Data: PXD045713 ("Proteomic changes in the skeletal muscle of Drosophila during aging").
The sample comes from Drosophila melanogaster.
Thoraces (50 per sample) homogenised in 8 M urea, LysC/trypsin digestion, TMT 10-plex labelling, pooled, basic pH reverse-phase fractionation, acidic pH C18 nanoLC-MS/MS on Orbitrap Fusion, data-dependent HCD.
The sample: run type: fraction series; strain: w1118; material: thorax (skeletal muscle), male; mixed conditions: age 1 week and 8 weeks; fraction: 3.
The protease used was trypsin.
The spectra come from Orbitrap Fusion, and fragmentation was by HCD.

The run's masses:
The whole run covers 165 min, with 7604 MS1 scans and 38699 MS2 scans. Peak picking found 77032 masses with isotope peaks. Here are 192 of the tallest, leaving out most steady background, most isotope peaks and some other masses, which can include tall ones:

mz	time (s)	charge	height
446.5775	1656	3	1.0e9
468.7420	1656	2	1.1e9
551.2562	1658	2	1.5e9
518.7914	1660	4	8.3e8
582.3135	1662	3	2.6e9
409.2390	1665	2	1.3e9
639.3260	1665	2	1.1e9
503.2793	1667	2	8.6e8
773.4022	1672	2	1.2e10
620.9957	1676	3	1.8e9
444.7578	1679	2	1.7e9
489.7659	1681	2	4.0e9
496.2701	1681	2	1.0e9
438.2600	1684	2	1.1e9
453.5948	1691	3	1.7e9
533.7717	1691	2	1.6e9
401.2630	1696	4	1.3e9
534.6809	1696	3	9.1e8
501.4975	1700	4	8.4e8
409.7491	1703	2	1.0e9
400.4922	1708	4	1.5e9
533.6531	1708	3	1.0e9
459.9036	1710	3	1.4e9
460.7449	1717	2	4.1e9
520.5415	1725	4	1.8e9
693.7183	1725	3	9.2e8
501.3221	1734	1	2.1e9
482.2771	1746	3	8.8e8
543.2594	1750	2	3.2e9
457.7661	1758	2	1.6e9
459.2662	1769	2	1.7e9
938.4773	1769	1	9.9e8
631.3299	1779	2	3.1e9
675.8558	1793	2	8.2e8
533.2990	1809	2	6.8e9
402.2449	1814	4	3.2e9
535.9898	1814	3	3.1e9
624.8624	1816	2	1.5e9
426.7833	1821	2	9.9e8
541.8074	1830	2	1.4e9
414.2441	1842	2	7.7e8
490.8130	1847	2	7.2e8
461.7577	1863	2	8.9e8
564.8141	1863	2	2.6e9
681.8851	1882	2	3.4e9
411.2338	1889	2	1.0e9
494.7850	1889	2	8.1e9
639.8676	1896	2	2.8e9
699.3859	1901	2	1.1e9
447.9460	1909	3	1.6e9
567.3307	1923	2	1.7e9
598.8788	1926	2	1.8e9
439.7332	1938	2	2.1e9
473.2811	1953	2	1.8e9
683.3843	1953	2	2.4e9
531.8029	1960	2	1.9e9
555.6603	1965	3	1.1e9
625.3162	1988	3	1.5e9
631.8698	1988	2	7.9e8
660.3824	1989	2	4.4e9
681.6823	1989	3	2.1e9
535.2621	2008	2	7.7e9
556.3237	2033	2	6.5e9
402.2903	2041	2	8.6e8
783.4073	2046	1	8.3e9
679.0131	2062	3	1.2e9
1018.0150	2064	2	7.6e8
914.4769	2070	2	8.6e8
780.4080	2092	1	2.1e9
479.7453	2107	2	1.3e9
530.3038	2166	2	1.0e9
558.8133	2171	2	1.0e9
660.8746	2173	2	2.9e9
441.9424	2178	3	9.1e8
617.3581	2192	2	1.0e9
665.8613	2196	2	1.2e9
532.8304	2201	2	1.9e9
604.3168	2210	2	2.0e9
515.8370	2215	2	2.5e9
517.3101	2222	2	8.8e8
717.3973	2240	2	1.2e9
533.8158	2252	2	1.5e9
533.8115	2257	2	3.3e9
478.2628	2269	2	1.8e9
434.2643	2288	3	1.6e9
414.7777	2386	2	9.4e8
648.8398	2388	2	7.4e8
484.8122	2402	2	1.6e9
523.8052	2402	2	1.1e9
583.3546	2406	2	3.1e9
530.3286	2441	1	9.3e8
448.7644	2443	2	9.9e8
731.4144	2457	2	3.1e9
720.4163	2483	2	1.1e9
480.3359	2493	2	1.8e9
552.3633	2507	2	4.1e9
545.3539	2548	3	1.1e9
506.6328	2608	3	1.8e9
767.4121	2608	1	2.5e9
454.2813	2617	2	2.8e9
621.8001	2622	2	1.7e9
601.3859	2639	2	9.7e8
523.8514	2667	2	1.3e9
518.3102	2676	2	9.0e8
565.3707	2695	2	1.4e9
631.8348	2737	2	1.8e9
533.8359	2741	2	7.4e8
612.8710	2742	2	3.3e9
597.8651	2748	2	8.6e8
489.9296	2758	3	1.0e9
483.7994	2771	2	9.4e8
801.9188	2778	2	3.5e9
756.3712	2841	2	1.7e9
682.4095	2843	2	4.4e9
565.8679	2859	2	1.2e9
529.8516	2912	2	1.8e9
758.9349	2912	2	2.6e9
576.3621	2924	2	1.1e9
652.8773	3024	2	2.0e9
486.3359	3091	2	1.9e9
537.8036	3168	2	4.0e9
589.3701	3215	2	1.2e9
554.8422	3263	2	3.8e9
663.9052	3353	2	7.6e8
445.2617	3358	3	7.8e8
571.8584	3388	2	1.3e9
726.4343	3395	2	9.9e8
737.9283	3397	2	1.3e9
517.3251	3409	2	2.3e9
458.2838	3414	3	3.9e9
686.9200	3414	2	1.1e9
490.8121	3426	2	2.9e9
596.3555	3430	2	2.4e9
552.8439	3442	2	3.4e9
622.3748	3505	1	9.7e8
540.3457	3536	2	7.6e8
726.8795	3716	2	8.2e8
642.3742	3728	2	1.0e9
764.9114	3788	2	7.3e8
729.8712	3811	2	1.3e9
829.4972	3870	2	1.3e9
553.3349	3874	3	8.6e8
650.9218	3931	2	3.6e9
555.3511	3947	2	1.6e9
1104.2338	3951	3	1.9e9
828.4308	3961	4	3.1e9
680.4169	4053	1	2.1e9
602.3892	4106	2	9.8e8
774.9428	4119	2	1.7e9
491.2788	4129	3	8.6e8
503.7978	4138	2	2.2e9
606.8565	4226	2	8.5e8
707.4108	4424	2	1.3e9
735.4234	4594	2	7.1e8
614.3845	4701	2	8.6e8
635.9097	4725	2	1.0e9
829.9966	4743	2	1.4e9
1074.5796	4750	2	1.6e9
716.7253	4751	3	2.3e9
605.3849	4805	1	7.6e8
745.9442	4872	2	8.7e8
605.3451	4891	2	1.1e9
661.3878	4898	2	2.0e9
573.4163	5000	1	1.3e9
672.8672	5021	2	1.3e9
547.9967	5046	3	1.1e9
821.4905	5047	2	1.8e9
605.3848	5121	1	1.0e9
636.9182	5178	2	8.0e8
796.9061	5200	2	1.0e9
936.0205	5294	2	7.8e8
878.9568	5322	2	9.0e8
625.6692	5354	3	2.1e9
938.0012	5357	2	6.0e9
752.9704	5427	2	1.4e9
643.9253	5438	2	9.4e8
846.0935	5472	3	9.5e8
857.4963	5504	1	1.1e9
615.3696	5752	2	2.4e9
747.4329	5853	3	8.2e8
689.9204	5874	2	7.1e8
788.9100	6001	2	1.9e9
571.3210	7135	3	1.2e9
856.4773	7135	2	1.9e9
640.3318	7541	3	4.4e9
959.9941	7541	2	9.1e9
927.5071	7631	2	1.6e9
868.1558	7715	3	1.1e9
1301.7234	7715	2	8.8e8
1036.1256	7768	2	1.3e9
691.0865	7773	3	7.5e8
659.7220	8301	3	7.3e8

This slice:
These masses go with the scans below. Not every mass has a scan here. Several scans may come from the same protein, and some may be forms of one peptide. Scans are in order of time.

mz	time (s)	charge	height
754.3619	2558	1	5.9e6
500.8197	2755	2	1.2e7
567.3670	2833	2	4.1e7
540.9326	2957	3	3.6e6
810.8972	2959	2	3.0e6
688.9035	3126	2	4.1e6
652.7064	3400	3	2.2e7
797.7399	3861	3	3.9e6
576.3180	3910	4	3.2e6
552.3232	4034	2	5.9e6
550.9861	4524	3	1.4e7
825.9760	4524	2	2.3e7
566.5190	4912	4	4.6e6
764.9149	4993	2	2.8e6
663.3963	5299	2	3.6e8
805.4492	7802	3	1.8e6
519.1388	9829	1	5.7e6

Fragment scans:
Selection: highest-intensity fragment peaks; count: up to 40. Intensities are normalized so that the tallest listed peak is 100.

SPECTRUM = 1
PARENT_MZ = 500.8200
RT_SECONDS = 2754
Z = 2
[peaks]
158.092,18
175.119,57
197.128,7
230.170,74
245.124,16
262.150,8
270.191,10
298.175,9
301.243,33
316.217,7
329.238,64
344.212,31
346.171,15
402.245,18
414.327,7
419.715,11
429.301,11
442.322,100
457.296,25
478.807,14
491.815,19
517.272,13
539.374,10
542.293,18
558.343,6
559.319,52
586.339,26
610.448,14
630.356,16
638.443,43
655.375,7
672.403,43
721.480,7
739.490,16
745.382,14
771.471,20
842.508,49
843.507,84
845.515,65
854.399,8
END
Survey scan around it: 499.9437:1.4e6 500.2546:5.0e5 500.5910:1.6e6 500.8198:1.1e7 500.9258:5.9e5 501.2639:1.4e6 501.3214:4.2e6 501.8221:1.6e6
Call: (tmt)-VLPVTSR, confident, 99%
Protein: DNA-directed RNA polymerase II subunit RPB3 (Polr2C, O97183)
Ions assigned:
158.092  y1-NH3
175.119  y1
197.128  PV internal
230.170  intact tag
245.124  y2-NH3
262.150  y2
298.175  PVT internal
301.243  a1
329.238  b1
346.171  y3-NH3
414.327  a2
442.322  b2
491.815  precursor-H2O(2+)
539.374  b3
542.293  y5-NH3
559.319  y5
610.448  a4
638.443  b4
655.375  y6-NH3
672.403  y6
721.480  b5-H2O
739.490  b5

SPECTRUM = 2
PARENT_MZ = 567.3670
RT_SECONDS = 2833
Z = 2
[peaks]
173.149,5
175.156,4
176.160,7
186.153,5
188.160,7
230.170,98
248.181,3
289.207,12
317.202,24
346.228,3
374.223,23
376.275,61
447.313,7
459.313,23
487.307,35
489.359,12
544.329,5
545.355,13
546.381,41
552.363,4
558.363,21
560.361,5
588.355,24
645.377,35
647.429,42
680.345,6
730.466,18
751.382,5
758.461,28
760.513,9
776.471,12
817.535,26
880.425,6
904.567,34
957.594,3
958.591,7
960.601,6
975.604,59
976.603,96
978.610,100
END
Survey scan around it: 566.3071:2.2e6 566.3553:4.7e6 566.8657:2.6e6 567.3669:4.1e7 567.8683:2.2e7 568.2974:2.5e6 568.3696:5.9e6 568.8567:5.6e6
Call: (tmt)-SGLTGIK(tmt), confident, 99%
Protein: Brahma associated protein 155 kDa (mor, Q9VF03)
Ions assigned:
230.170  intact tag
289.207  a1
317.202  b1
346.228  a2
374.223  b2
376.275  y1
459.313  a3
487.307  b3
489.359  y2
546.381  y3
558.363  precursor-H2O(2+)
560.361  a4
588.355  b4
645.377  b5
647.429  y4
730.466  a6
758.461  b6
760.513  y5
817.535  y6

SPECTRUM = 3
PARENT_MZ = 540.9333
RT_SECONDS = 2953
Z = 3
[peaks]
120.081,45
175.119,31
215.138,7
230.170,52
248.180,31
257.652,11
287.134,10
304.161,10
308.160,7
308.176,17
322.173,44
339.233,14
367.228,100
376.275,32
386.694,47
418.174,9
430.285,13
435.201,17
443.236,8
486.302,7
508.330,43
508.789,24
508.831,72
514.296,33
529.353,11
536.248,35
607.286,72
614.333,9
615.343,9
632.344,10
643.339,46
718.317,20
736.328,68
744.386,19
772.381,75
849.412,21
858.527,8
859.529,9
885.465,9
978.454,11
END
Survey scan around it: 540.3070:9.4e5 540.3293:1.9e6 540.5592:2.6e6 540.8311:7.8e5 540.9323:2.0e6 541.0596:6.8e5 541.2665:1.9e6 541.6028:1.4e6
Call: (tmt)-HFEELEATMER, confident, 99%
Protein: Brahma associated protein 155 kDa (mor, Q9VF03)
Ions assigned:
120.081  F immonium
175.119  y1
230.170  intact tag
257.652  b2(2+)
287.134  y2-NH3
304.161  y2
322.173  b3(2+)
339.233  a1
367.228  b1
386.694  b4(2+)
418.174  y3-NH3
435.201  y3
443.236  b5(2+)
486.302  a2
514.296  b2
536.248  y4
607.286  y5
615.343  a3
643.339  b3
718.317  y6-H2O
736.328  y6
744.386  a4
772.381  b4
849.412  y7
885.465  b5
978.454  y8

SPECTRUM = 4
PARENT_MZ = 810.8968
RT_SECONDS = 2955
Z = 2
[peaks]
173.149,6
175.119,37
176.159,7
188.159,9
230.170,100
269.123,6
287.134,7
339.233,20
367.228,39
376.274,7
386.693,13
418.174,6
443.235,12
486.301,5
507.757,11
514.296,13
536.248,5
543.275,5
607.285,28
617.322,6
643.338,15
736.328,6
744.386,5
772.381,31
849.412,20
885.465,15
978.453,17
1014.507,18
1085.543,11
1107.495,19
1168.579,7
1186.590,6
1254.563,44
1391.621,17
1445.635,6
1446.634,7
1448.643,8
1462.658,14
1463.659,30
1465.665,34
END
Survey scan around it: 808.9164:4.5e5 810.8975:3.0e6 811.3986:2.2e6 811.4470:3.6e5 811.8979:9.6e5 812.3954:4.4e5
Same neutral mass as scan 3, in a different charge state and at about the same time. The peaks in common include that scan's b5, b5(2+), y1, y4, y5, y6, y7 and y8.
Call: (tmt)-HFEELEATMER, confident, 99%
Protein: Brahma associated protein 155 kDa (mor, Q9VF03)
Ions assigned:
175.119  y1
230.170  intact tag
287.134  y2-NH3
339.233  a1
367.228  b1
418.174  y3-NH3
443.235  b5(2+)
486.301  a2
507.757  b6(2+)
514.296  b2
536.248  y4
543.275  b7(2+)
607.285  y5
643.338  b3
736.328  y6
744.386  a4
772.381  b4
849.412  y7
885.465  b5
978.453  y8
1014.507  b6
1085.543  b7
1107.495  y9
1168.579  b8-H2O
1186.590  b8
1254.563  y10

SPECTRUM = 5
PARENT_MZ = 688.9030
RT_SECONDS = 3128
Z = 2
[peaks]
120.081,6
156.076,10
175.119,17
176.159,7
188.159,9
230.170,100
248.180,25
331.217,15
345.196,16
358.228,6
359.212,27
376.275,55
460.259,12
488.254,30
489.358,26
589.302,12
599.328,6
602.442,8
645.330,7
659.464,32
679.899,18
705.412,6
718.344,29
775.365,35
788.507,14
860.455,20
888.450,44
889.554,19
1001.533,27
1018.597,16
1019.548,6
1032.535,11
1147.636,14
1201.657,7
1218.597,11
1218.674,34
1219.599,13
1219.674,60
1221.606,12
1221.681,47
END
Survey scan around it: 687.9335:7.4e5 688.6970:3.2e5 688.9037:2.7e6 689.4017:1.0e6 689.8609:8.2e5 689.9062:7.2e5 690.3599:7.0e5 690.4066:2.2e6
Call: (tmt)-EETEGLLK(tmt), confident, 99%
Protein: Trio (trio, Q7KY09)
Ions assigned:
230.170  intact tag
331.217  a1
359.212  b1
376.275  y1
460.259  a2
488.254  b2
489.358  y2
589.302  b3
602.442  y3
659.464  y4
679.899  precursor-H2O(2+)
718.344  b4
775.365  b5
788.507  y5
860.455  a6
888.450  b6
889.554  y6
1001.533  b7
1018.597  y7

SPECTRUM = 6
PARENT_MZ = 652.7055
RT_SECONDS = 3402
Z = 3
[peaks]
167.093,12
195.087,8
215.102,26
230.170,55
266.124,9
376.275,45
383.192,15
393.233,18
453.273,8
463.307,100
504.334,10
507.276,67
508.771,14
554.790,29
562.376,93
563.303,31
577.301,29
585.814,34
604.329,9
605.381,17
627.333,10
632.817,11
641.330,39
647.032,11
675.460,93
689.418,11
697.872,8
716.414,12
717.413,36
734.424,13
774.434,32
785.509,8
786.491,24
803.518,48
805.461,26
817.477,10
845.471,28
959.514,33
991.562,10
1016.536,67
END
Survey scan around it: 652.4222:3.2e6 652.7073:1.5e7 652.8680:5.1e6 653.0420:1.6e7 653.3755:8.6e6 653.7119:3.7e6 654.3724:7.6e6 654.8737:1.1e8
Call: (tmt)-YNPLGANGHQLVSK(tmt), confident, 99%
Protein: Sulfhydryl oxidase (Qsox1, Q7JQR3)
Ions assigned:
167.093  GH-CO internal
195.087  GH internal
230.170  intact tag
266.124  HQ internal
376.275  y1
393.233  b1
463.307  y2
507.276  b2
562.376  y3
577.301  b9(2+)
604.329  b3
632.817  b10-NH3(2+)
641.330  b10(2+)
647.032  precursor-NH3(3+)
675.460  y4
689.418  a4
697.872  b11(2+)
716.414  y12-H2O(2+)
717.413  b4
774.434  b5
785.509  y5-H2O
786.491  y5-NH3
803.518  y5
817.477  a6
845.471  b6
959.514  b7
1016.536  b8

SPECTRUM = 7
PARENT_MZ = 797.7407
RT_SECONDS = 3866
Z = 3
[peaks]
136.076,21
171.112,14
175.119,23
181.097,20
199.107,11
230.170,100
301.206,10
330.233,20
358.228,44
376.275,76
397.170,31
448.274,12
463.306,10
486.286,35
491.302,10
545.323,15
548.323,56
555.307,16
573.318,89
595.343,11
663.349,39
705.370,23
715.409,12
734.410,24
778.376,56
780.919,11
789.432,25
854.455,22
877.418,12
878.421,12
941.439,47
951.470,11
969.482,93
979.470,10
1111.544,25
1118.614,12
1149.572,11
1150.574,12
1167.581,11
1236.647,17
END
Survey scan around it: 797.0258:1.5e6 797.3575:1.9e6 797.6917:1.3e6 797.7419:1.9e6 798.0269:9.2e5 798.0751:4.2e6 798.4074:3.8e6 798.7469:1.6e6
Call: (tmt)-QQSPPSDPTLGLYDDGDK(tmt), confident, 99%
Protein: Sulfhydryl oxidase (Qsox1, Q7JQR3)
Ions assigned:
136.076  Y immonium
171.112  LG internal
181.097  PT-H2O internal
199.107  PT internal
230.170  intact tag
330.233  a1
358.228  b1
376.275  y1
397.170  PPSD internal
486.286  b2
491.302  y2
545.323  a3
548.323  y3
555.307  b3-H2O
573.318  b3
663.349  y4
778.376  y5
854.455  b6
941.439  y6
951.470  b7-H2O
969.482  b7
1111.544  y8
1149.572  b9-H2O
1150.574  b9-H2O+i
1167.581  b9

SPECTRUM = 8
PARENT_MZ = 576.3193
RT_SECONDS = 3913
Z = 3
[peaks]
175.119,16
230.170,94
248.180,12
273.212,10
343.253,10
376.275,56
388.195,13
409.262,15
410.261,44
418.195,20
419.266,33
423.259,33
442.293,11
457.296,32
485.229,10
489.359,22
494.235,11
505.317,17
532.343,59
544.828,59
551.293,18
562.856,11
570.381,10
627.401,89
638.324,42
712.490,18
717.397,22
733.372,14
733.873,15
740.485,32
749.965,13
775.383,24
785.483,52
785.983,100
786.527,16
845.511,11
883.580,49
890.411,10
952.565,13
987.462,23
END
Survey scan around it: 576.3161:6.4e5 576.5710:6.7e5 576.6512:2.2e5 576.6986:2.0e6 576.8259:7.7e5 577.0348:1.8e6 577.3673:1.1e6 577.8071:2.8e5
Call: (tmt)-LNLGIPDHSGGYVR, confident, 99%
Protein: Ras GTPase-activating protein raskol (raskol, Q8T498)
Ions assigned:
175.119  y1
230.170  intact tag
343.253  b1
388.195  y7(2+)
457.296  b2
485.229  y9-H2O(2+)
494.235  y9(2+)
551.293  y5
570.381  b3
627.401  b4
638.324  y6
712.490  a5
740.485  b5
775.383  y7
890.411  y8
952.565  b7
987.462  y9

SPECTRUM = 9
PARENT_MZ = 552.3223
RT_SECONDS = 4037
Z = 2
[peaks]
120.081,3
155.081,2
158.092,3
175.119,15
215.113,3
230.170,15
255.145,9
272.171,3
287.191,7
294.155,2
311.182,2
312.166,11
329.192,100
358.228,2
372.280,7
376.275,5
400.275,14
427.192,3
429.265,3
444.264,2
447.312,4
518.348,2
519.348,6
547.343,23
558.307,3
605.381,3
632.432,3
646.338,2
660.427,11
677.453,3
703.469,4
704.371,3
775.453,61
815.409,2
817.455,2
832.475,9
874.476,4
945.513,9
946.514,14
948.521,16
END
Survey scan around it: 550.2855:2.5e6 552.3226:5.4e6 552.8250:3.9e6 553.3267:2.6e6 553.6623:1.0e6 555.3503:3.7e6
Call: (tmt)-GLFLDGPR, confident, 99%
Protein: 5'-nucleotidase domain-containing protein 1 (Nt5a, Q961B3)
Ions assigned:
120.081  F immonium
155.081  GP internal
158.092  y1-NH3
175.119  y1
230.170  intact tag
255.145  y2-NH3
272.171  y2
287.191  b1
311.182  y3-H2O
312.166  y3-NH3
329.192  y3
372.280  a2
400.275  b2
427.192  y4-NH3
519.348  a3
547.343  b3
632.432  a4
660.427  b4
704.371  y6
775.453  b5
817.455  y7
832.475  b6

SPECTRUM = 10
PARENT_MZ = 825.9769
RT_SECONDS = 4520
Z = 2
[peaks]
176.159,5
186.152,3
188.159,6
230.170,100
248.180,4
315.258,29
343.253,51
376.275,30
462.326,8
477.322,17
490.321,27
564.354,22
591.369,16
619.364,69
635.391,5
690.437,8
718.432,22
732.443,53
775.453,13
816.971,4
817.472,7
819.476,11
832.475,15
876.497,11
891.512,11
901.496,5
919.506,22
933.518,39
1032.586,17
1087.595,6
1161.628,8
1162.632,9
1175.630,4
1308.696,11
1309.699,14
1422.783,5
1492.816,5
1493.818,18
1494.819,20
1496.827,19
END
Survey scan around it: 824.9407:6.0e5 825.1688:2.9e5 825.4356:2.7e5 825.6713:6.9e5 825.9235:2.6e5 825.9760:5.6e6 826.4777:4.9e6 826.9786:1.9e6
Call: (tmt)-LFEVGGSPASTK(tmt), confident, 99%
Protein: Serine/threonine-protein phosphatase 2B catalytic subunit 2 (Pp2B-14D, Q27889)
Ions assigned:
230.170  intact tag
315.258  a1
343.253  b1
376.275  y1
462.326  a2
477.322  y2
490.321  b2
564.354  y3
591.369  a3
619.364  b3
635.391  y4
690.437  a4
718.432  b4
732.443  y5
775.453  b5
816.971  precursor-H2O(2+)
819.476  y6
832.475  b6
876.497  y7
891.512  a7
901.496  b7-H2O
919.506  b7
933.518  y8
1032.586  y9
1087.595  b9
1161.628  y10
1162.632  y10+i
1308.696  y11
1309.699  y11+i

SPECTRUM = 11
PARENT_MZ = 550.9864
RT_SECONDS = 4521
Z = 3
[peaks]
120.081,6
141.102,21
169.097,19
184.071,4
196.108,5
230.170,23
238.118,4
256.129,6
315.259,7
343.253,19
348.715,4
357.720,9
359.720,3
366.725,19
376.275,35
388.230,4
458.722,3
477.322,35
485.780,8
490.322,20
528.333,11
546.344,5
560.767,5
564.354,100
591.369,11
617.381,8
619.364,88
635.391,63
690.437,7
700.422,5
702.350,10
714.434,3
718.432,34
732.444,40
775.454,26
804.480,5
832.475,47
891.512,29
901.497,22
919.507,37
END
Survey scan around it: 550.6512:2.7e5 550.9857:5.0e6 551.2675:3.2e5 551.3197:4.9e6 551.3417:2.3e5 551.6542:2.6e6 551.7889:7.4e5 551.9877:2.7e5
Same neutral mass as scan 10, in a different charge state and at about the same time. Recurring here: scan 10's b5, b6, b7, y1, y2, y3, y4 and y5.
Call: (tmt)-LFEVGGSPASTK(tmt), confident, 99%
Protein: Serine/threonine-protein phosphatase 2B catalytic subunit 2 (Pp2B-14D, Q27889)
Ions assigned:
120.081  F immonium
141.102  PA-CO internal
169.097  PA internal
230.170  intact tag
238.118  SPA-H2O internal
256.129  SPA internal
315.259  a1
343.253  b1
357.720  y5-H2O(2+)
366.725  y5(2+)
376.275  y1
477.322  y2
490.322  b2
546.344  y3-H2O
564.354  y3
591.369  a3
617.381  y4-H2O
619.364  b3
635.391  y4
690.437  a4
700.422  b4-H2O
714.434  y5-H2O
718.432  b4
732.444  y5
775.454  b5
804.480  a6
832.475  b6
891.512  a7
901.497  b7-H2O
919.507  b7

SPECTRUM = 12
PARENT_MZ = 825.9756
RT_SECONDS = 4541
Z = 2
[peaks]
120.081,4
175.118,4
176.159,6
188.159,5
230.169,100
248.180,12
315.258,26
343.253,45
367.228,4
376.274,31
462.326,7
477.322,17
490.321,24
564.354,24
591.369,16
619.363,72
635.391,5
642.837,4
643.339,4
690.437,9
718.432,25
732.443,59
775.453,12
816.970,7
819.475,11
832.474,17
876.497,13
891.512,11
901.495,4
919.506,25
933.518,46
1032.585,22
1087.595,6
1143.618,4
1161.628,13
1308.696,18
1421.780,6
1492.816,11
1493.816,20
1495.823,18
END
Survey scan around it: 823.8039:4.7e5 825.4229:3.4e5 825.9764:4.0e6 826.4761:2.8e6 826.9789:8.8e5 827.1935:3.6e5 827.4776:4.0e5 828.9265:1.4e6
The same neutral mass as scan 11, at another charge and at about the same time. The peaks in common include scan 11's b5, b6, b7, y1, y2, y3, y4 and y5.
Call: (tmt)-LFEVGGSPASTK(tmt), confident, 99%
Protein: Serine/threonine-protein phosphatase 2B catalytic subunit 2 (Pp2B-14D, Q27889)
Ions assigned:
120.081  F immonium
230.169  intact tag
315.258  a1
343.253  b1
376.274  y1
462.326  a2
477.322  y2
490.321  b2
564.354  y3
591.369  a3
619.363  b3
635.391  y4
690.437  a4
718.432  b4
732.443  y5
775.453  b5
816.970  precursor-H2O(2+)
819.475  y6
832.474  b6
876.497  y7
891.512  a7
901.495  b7-H2O
919.506  b7
933.518  y8
1032.585  y9
1087.595  b9
1143.618  y10-H2O
1161.628  y10
1308.696  y11

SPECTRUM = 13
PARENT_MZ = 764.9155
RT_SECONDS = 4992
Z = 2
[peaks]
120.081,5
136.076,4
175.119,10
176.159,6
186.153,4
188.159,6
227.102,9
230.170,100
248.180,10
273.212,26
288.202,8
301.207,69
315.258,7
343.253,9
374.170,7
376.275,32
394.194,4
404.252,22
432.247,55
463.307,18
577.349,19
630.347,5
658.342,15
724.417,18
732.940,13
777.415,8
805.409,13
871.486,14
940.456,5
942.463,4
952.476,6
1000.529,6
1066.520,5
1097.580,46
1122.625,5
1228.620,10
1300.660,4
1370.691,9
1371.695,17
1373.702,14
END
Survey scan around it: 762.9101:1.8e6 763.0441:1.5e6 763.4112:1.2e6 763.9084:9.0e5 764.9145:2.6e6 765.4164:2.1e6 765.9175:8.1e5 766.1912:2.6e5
Call: (tmt)-AMPEFFNSK(tmt), confident, 99%
Protein: Brahma associated protein 155 kDa (mor, Q9VF03)
Ions assigned:
120.081  F immonium
227.102  PE internal
230.170  intact tag
273.212  a1
301.207  b1
374.170  PEF internal
376.275  y1
404.252  a2
432.247  b2
463.307  y2
577.349  y3
630.347  a4
658.342  b4
724.417  y4
777.415  a5
805.409  b5
871.486  y5
952.476  b6
1000.529  y6
1066.520  b7
1097.580  y7
1228.620  y8

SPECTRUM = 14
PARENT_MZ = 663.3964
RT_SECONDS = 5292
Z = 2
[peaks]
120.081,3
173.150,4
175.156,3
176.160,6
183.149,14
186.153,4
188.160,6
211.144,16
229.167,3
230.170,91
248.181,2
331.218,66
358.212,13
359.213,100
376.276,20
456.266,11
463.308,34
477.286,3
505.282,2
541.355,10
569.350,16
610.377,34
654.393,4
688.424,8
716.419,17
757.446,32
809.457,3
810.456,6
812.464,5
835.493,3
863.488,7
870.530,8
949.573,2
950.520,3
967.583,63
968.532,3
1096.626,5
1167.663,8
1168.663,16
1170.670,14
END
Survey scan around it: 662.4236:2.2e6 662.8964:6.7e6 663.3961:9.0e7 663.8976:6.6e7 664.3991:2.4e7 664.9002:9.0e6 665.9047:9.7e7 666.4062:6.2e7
Call: (tmt)-EPLFFSK(tmt), confident, 99%
Protein: GH23390p (Dmel\CG6028, Q95SI7)
Ions assigned:
120.081  F immonium
183.149  PL-CO internal
211.144  PL internal
230.170  intact tag
331.218  a1
358.212  PLF internal
359.213  b1
376.276  y1
456.266  b2
463.308  y2
505.282  PLFF internal
541.355  a3
569.350  b3
610.377  y3
654.393  precursor-H2O(2+)
688.424  a4
716.419  b4
757.446  y4
835.493  a5
863.488  b5
870.530  y5
949.573  y6-H2O
950.520  b6
967.583  y6

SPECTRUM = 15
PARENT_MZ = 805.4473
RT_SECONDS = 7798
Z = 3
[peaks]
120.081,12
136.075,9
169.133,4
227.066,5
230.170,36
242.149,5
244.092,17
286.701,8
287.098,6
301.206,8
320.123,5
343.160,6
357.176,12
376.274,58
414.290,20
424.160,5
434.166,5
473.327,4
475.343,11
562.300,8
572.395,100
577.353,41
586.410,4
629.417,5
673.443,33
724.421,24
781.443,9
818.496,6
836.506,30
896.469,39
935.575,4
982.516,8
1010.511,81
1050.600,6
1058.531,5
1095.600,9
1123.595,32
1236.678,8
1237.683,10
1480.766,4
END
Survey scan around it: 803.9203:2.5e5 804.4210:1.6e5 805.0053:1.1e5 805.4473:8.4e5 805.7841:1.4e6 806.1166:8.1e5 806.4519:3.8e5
Call: (tmt)-ALYFGDNIIQDVYTPVK(tmt), confident, 99%
Protein: 5'-nucleotidase domain-containing protein 1 (Nt5a, Q961B3)
Ions assigned:
120.081  F immonium
136.075  Y immonium
230.170  intact tag
242.149  IQ internal
244.092  QD internal
286.701  y3(2+)
287.098  GDN internal
301.206  b1
320.123  FGD internal
343.160  DNI internal
357.176  IQD internal
376.274  y1
414.290  b2
434.166  FGDN internal
475.343  y2
572.395  y3
577.353  b3
673.443  y4
724.421  b4
781.443  b5
818.496  y5-H2O
836.506  y5
896.469  b6
935.575  y6
982.516  a7
1010.511  b7
1050.600  y7
1095.600  a8
1123.595  b8
1236.678  b9
1237.683  b9+i

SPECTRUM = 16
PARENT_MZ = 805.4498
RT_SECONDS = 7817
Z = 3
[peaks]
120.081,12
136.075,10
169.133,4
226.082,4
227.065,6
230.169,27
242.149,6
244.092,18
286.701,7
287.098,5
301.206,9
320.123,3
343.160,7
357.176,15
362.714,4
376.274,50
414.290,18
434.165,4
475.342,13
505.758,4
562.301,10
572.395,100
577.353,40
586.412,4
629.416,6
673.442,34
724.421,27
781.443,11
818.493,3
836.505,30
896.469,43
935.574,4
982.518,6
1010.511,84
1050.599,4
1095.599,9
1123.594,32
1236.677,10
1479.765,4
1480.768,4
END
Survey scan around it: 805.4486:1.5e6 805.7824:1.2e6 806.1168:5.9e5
Same precursor as scan 15 and at about the same time. The peaks in common include scan 15's y1, y2, y3, y3(2+), y4, y5, y6 and y7.
Call: (tmt)-ALYFGDNIIQDVYTPVK(tmt), confident, 99%
Protein: 5'-nucleotidase domain-containing protein 1 (Nt5a, Q961B3)
Ions assigned:
120.081  F immonium
136.075  Y immonium
230.169  intact tag
242.149  IQ internal
244.092  QD internal
286.701  y3(2+)
287.098  GDN internal
301.206  b1
320.123  FGD internal
343.160  DNI internal
357.176  IQD internal
376.274  y1
414.290  b2
434.165  FGDN internal
475.342  y2
572.395  y3
577.353  b3
673.442  y4
724.421  b4
781.443  b5
818.493  y5-H2O
836.505  y5
896.469  b6
935.574  y6
982.518  a7
1010.511  b7
1050.599  y7
1095.599  a8
1123.594  b8
1236.677  b9
1479.765  b11
1480.768  b11+i

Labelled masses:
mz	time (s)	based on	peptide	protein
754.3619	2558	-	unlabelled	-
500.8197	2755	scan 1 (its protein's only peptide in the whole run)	(tmt)-VLPVTSR	Polr2C (rests on one peptide)
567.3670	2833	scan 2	(tmt)-SGLTGIK(tmt)	mor
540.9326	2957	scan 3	(tmt)-HFEELEATMER	mor
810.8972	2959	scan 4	(tmt)-HFEELEATMER	mor
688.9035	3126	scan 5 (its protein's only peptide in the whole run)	(tmt)-EETEGLLK(tmt)	trio (rests on one peptide)
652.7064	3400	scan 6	(tmt)-YNPLGANGHQLVSK(tmt)	Qsox1
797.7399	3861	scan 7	(tmt)-QQSPPSDPTLGLYDDGDK(tmt)	Qsox1
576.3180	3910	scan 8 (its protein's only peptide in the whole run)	(tmt)-LNLGIPDHSGGYVR	raskol (rests on one peptide)
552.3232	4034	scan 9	(tmt)-GLFLDGPR	Nt5a
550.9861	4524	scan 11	(tmt)-LFEVGGSPASTK(tmt)	Pp2B-14D
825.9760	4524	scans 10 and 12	(tmt)-LFEVGGSPASTK(tmt)	Pp2B-14D
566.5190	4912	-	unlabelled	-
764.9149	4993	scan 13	(tmt)-AMPEFFNSK(tmt)	mor
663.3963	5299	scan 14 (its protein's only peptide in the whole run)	(tmt)-EPLFFSK(tmt)	GH23390p (Q95SI7) (rests on one peptide)
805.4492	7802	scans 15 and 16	(tmt)-ALYFGDNIIQDVYTPVK(tmt)	Nt5a
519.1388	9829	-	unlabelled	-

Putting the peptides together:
- Scans 2, 3, 4 and 13: 3 peptides of Brahma associated protein 155 kDa (mor, Q9VF03). These scans cover residues 471-479, 604-610 and 993-1003 of its 1209 residues.
- Scans 6 and 7: 2 peptides of Sulfhydryl oxidase (Qsox1, Q7JQR3). These scans cover residues 33-50 and 363-376 of its 637 residues.
- Scans 9, 15 and 16: 2 peptides of 5'-nucleotidase domain-containing protein 1 (Nt5a, Q961B3). These scans cover residues 166-173 and 420-436 of its 534 residues.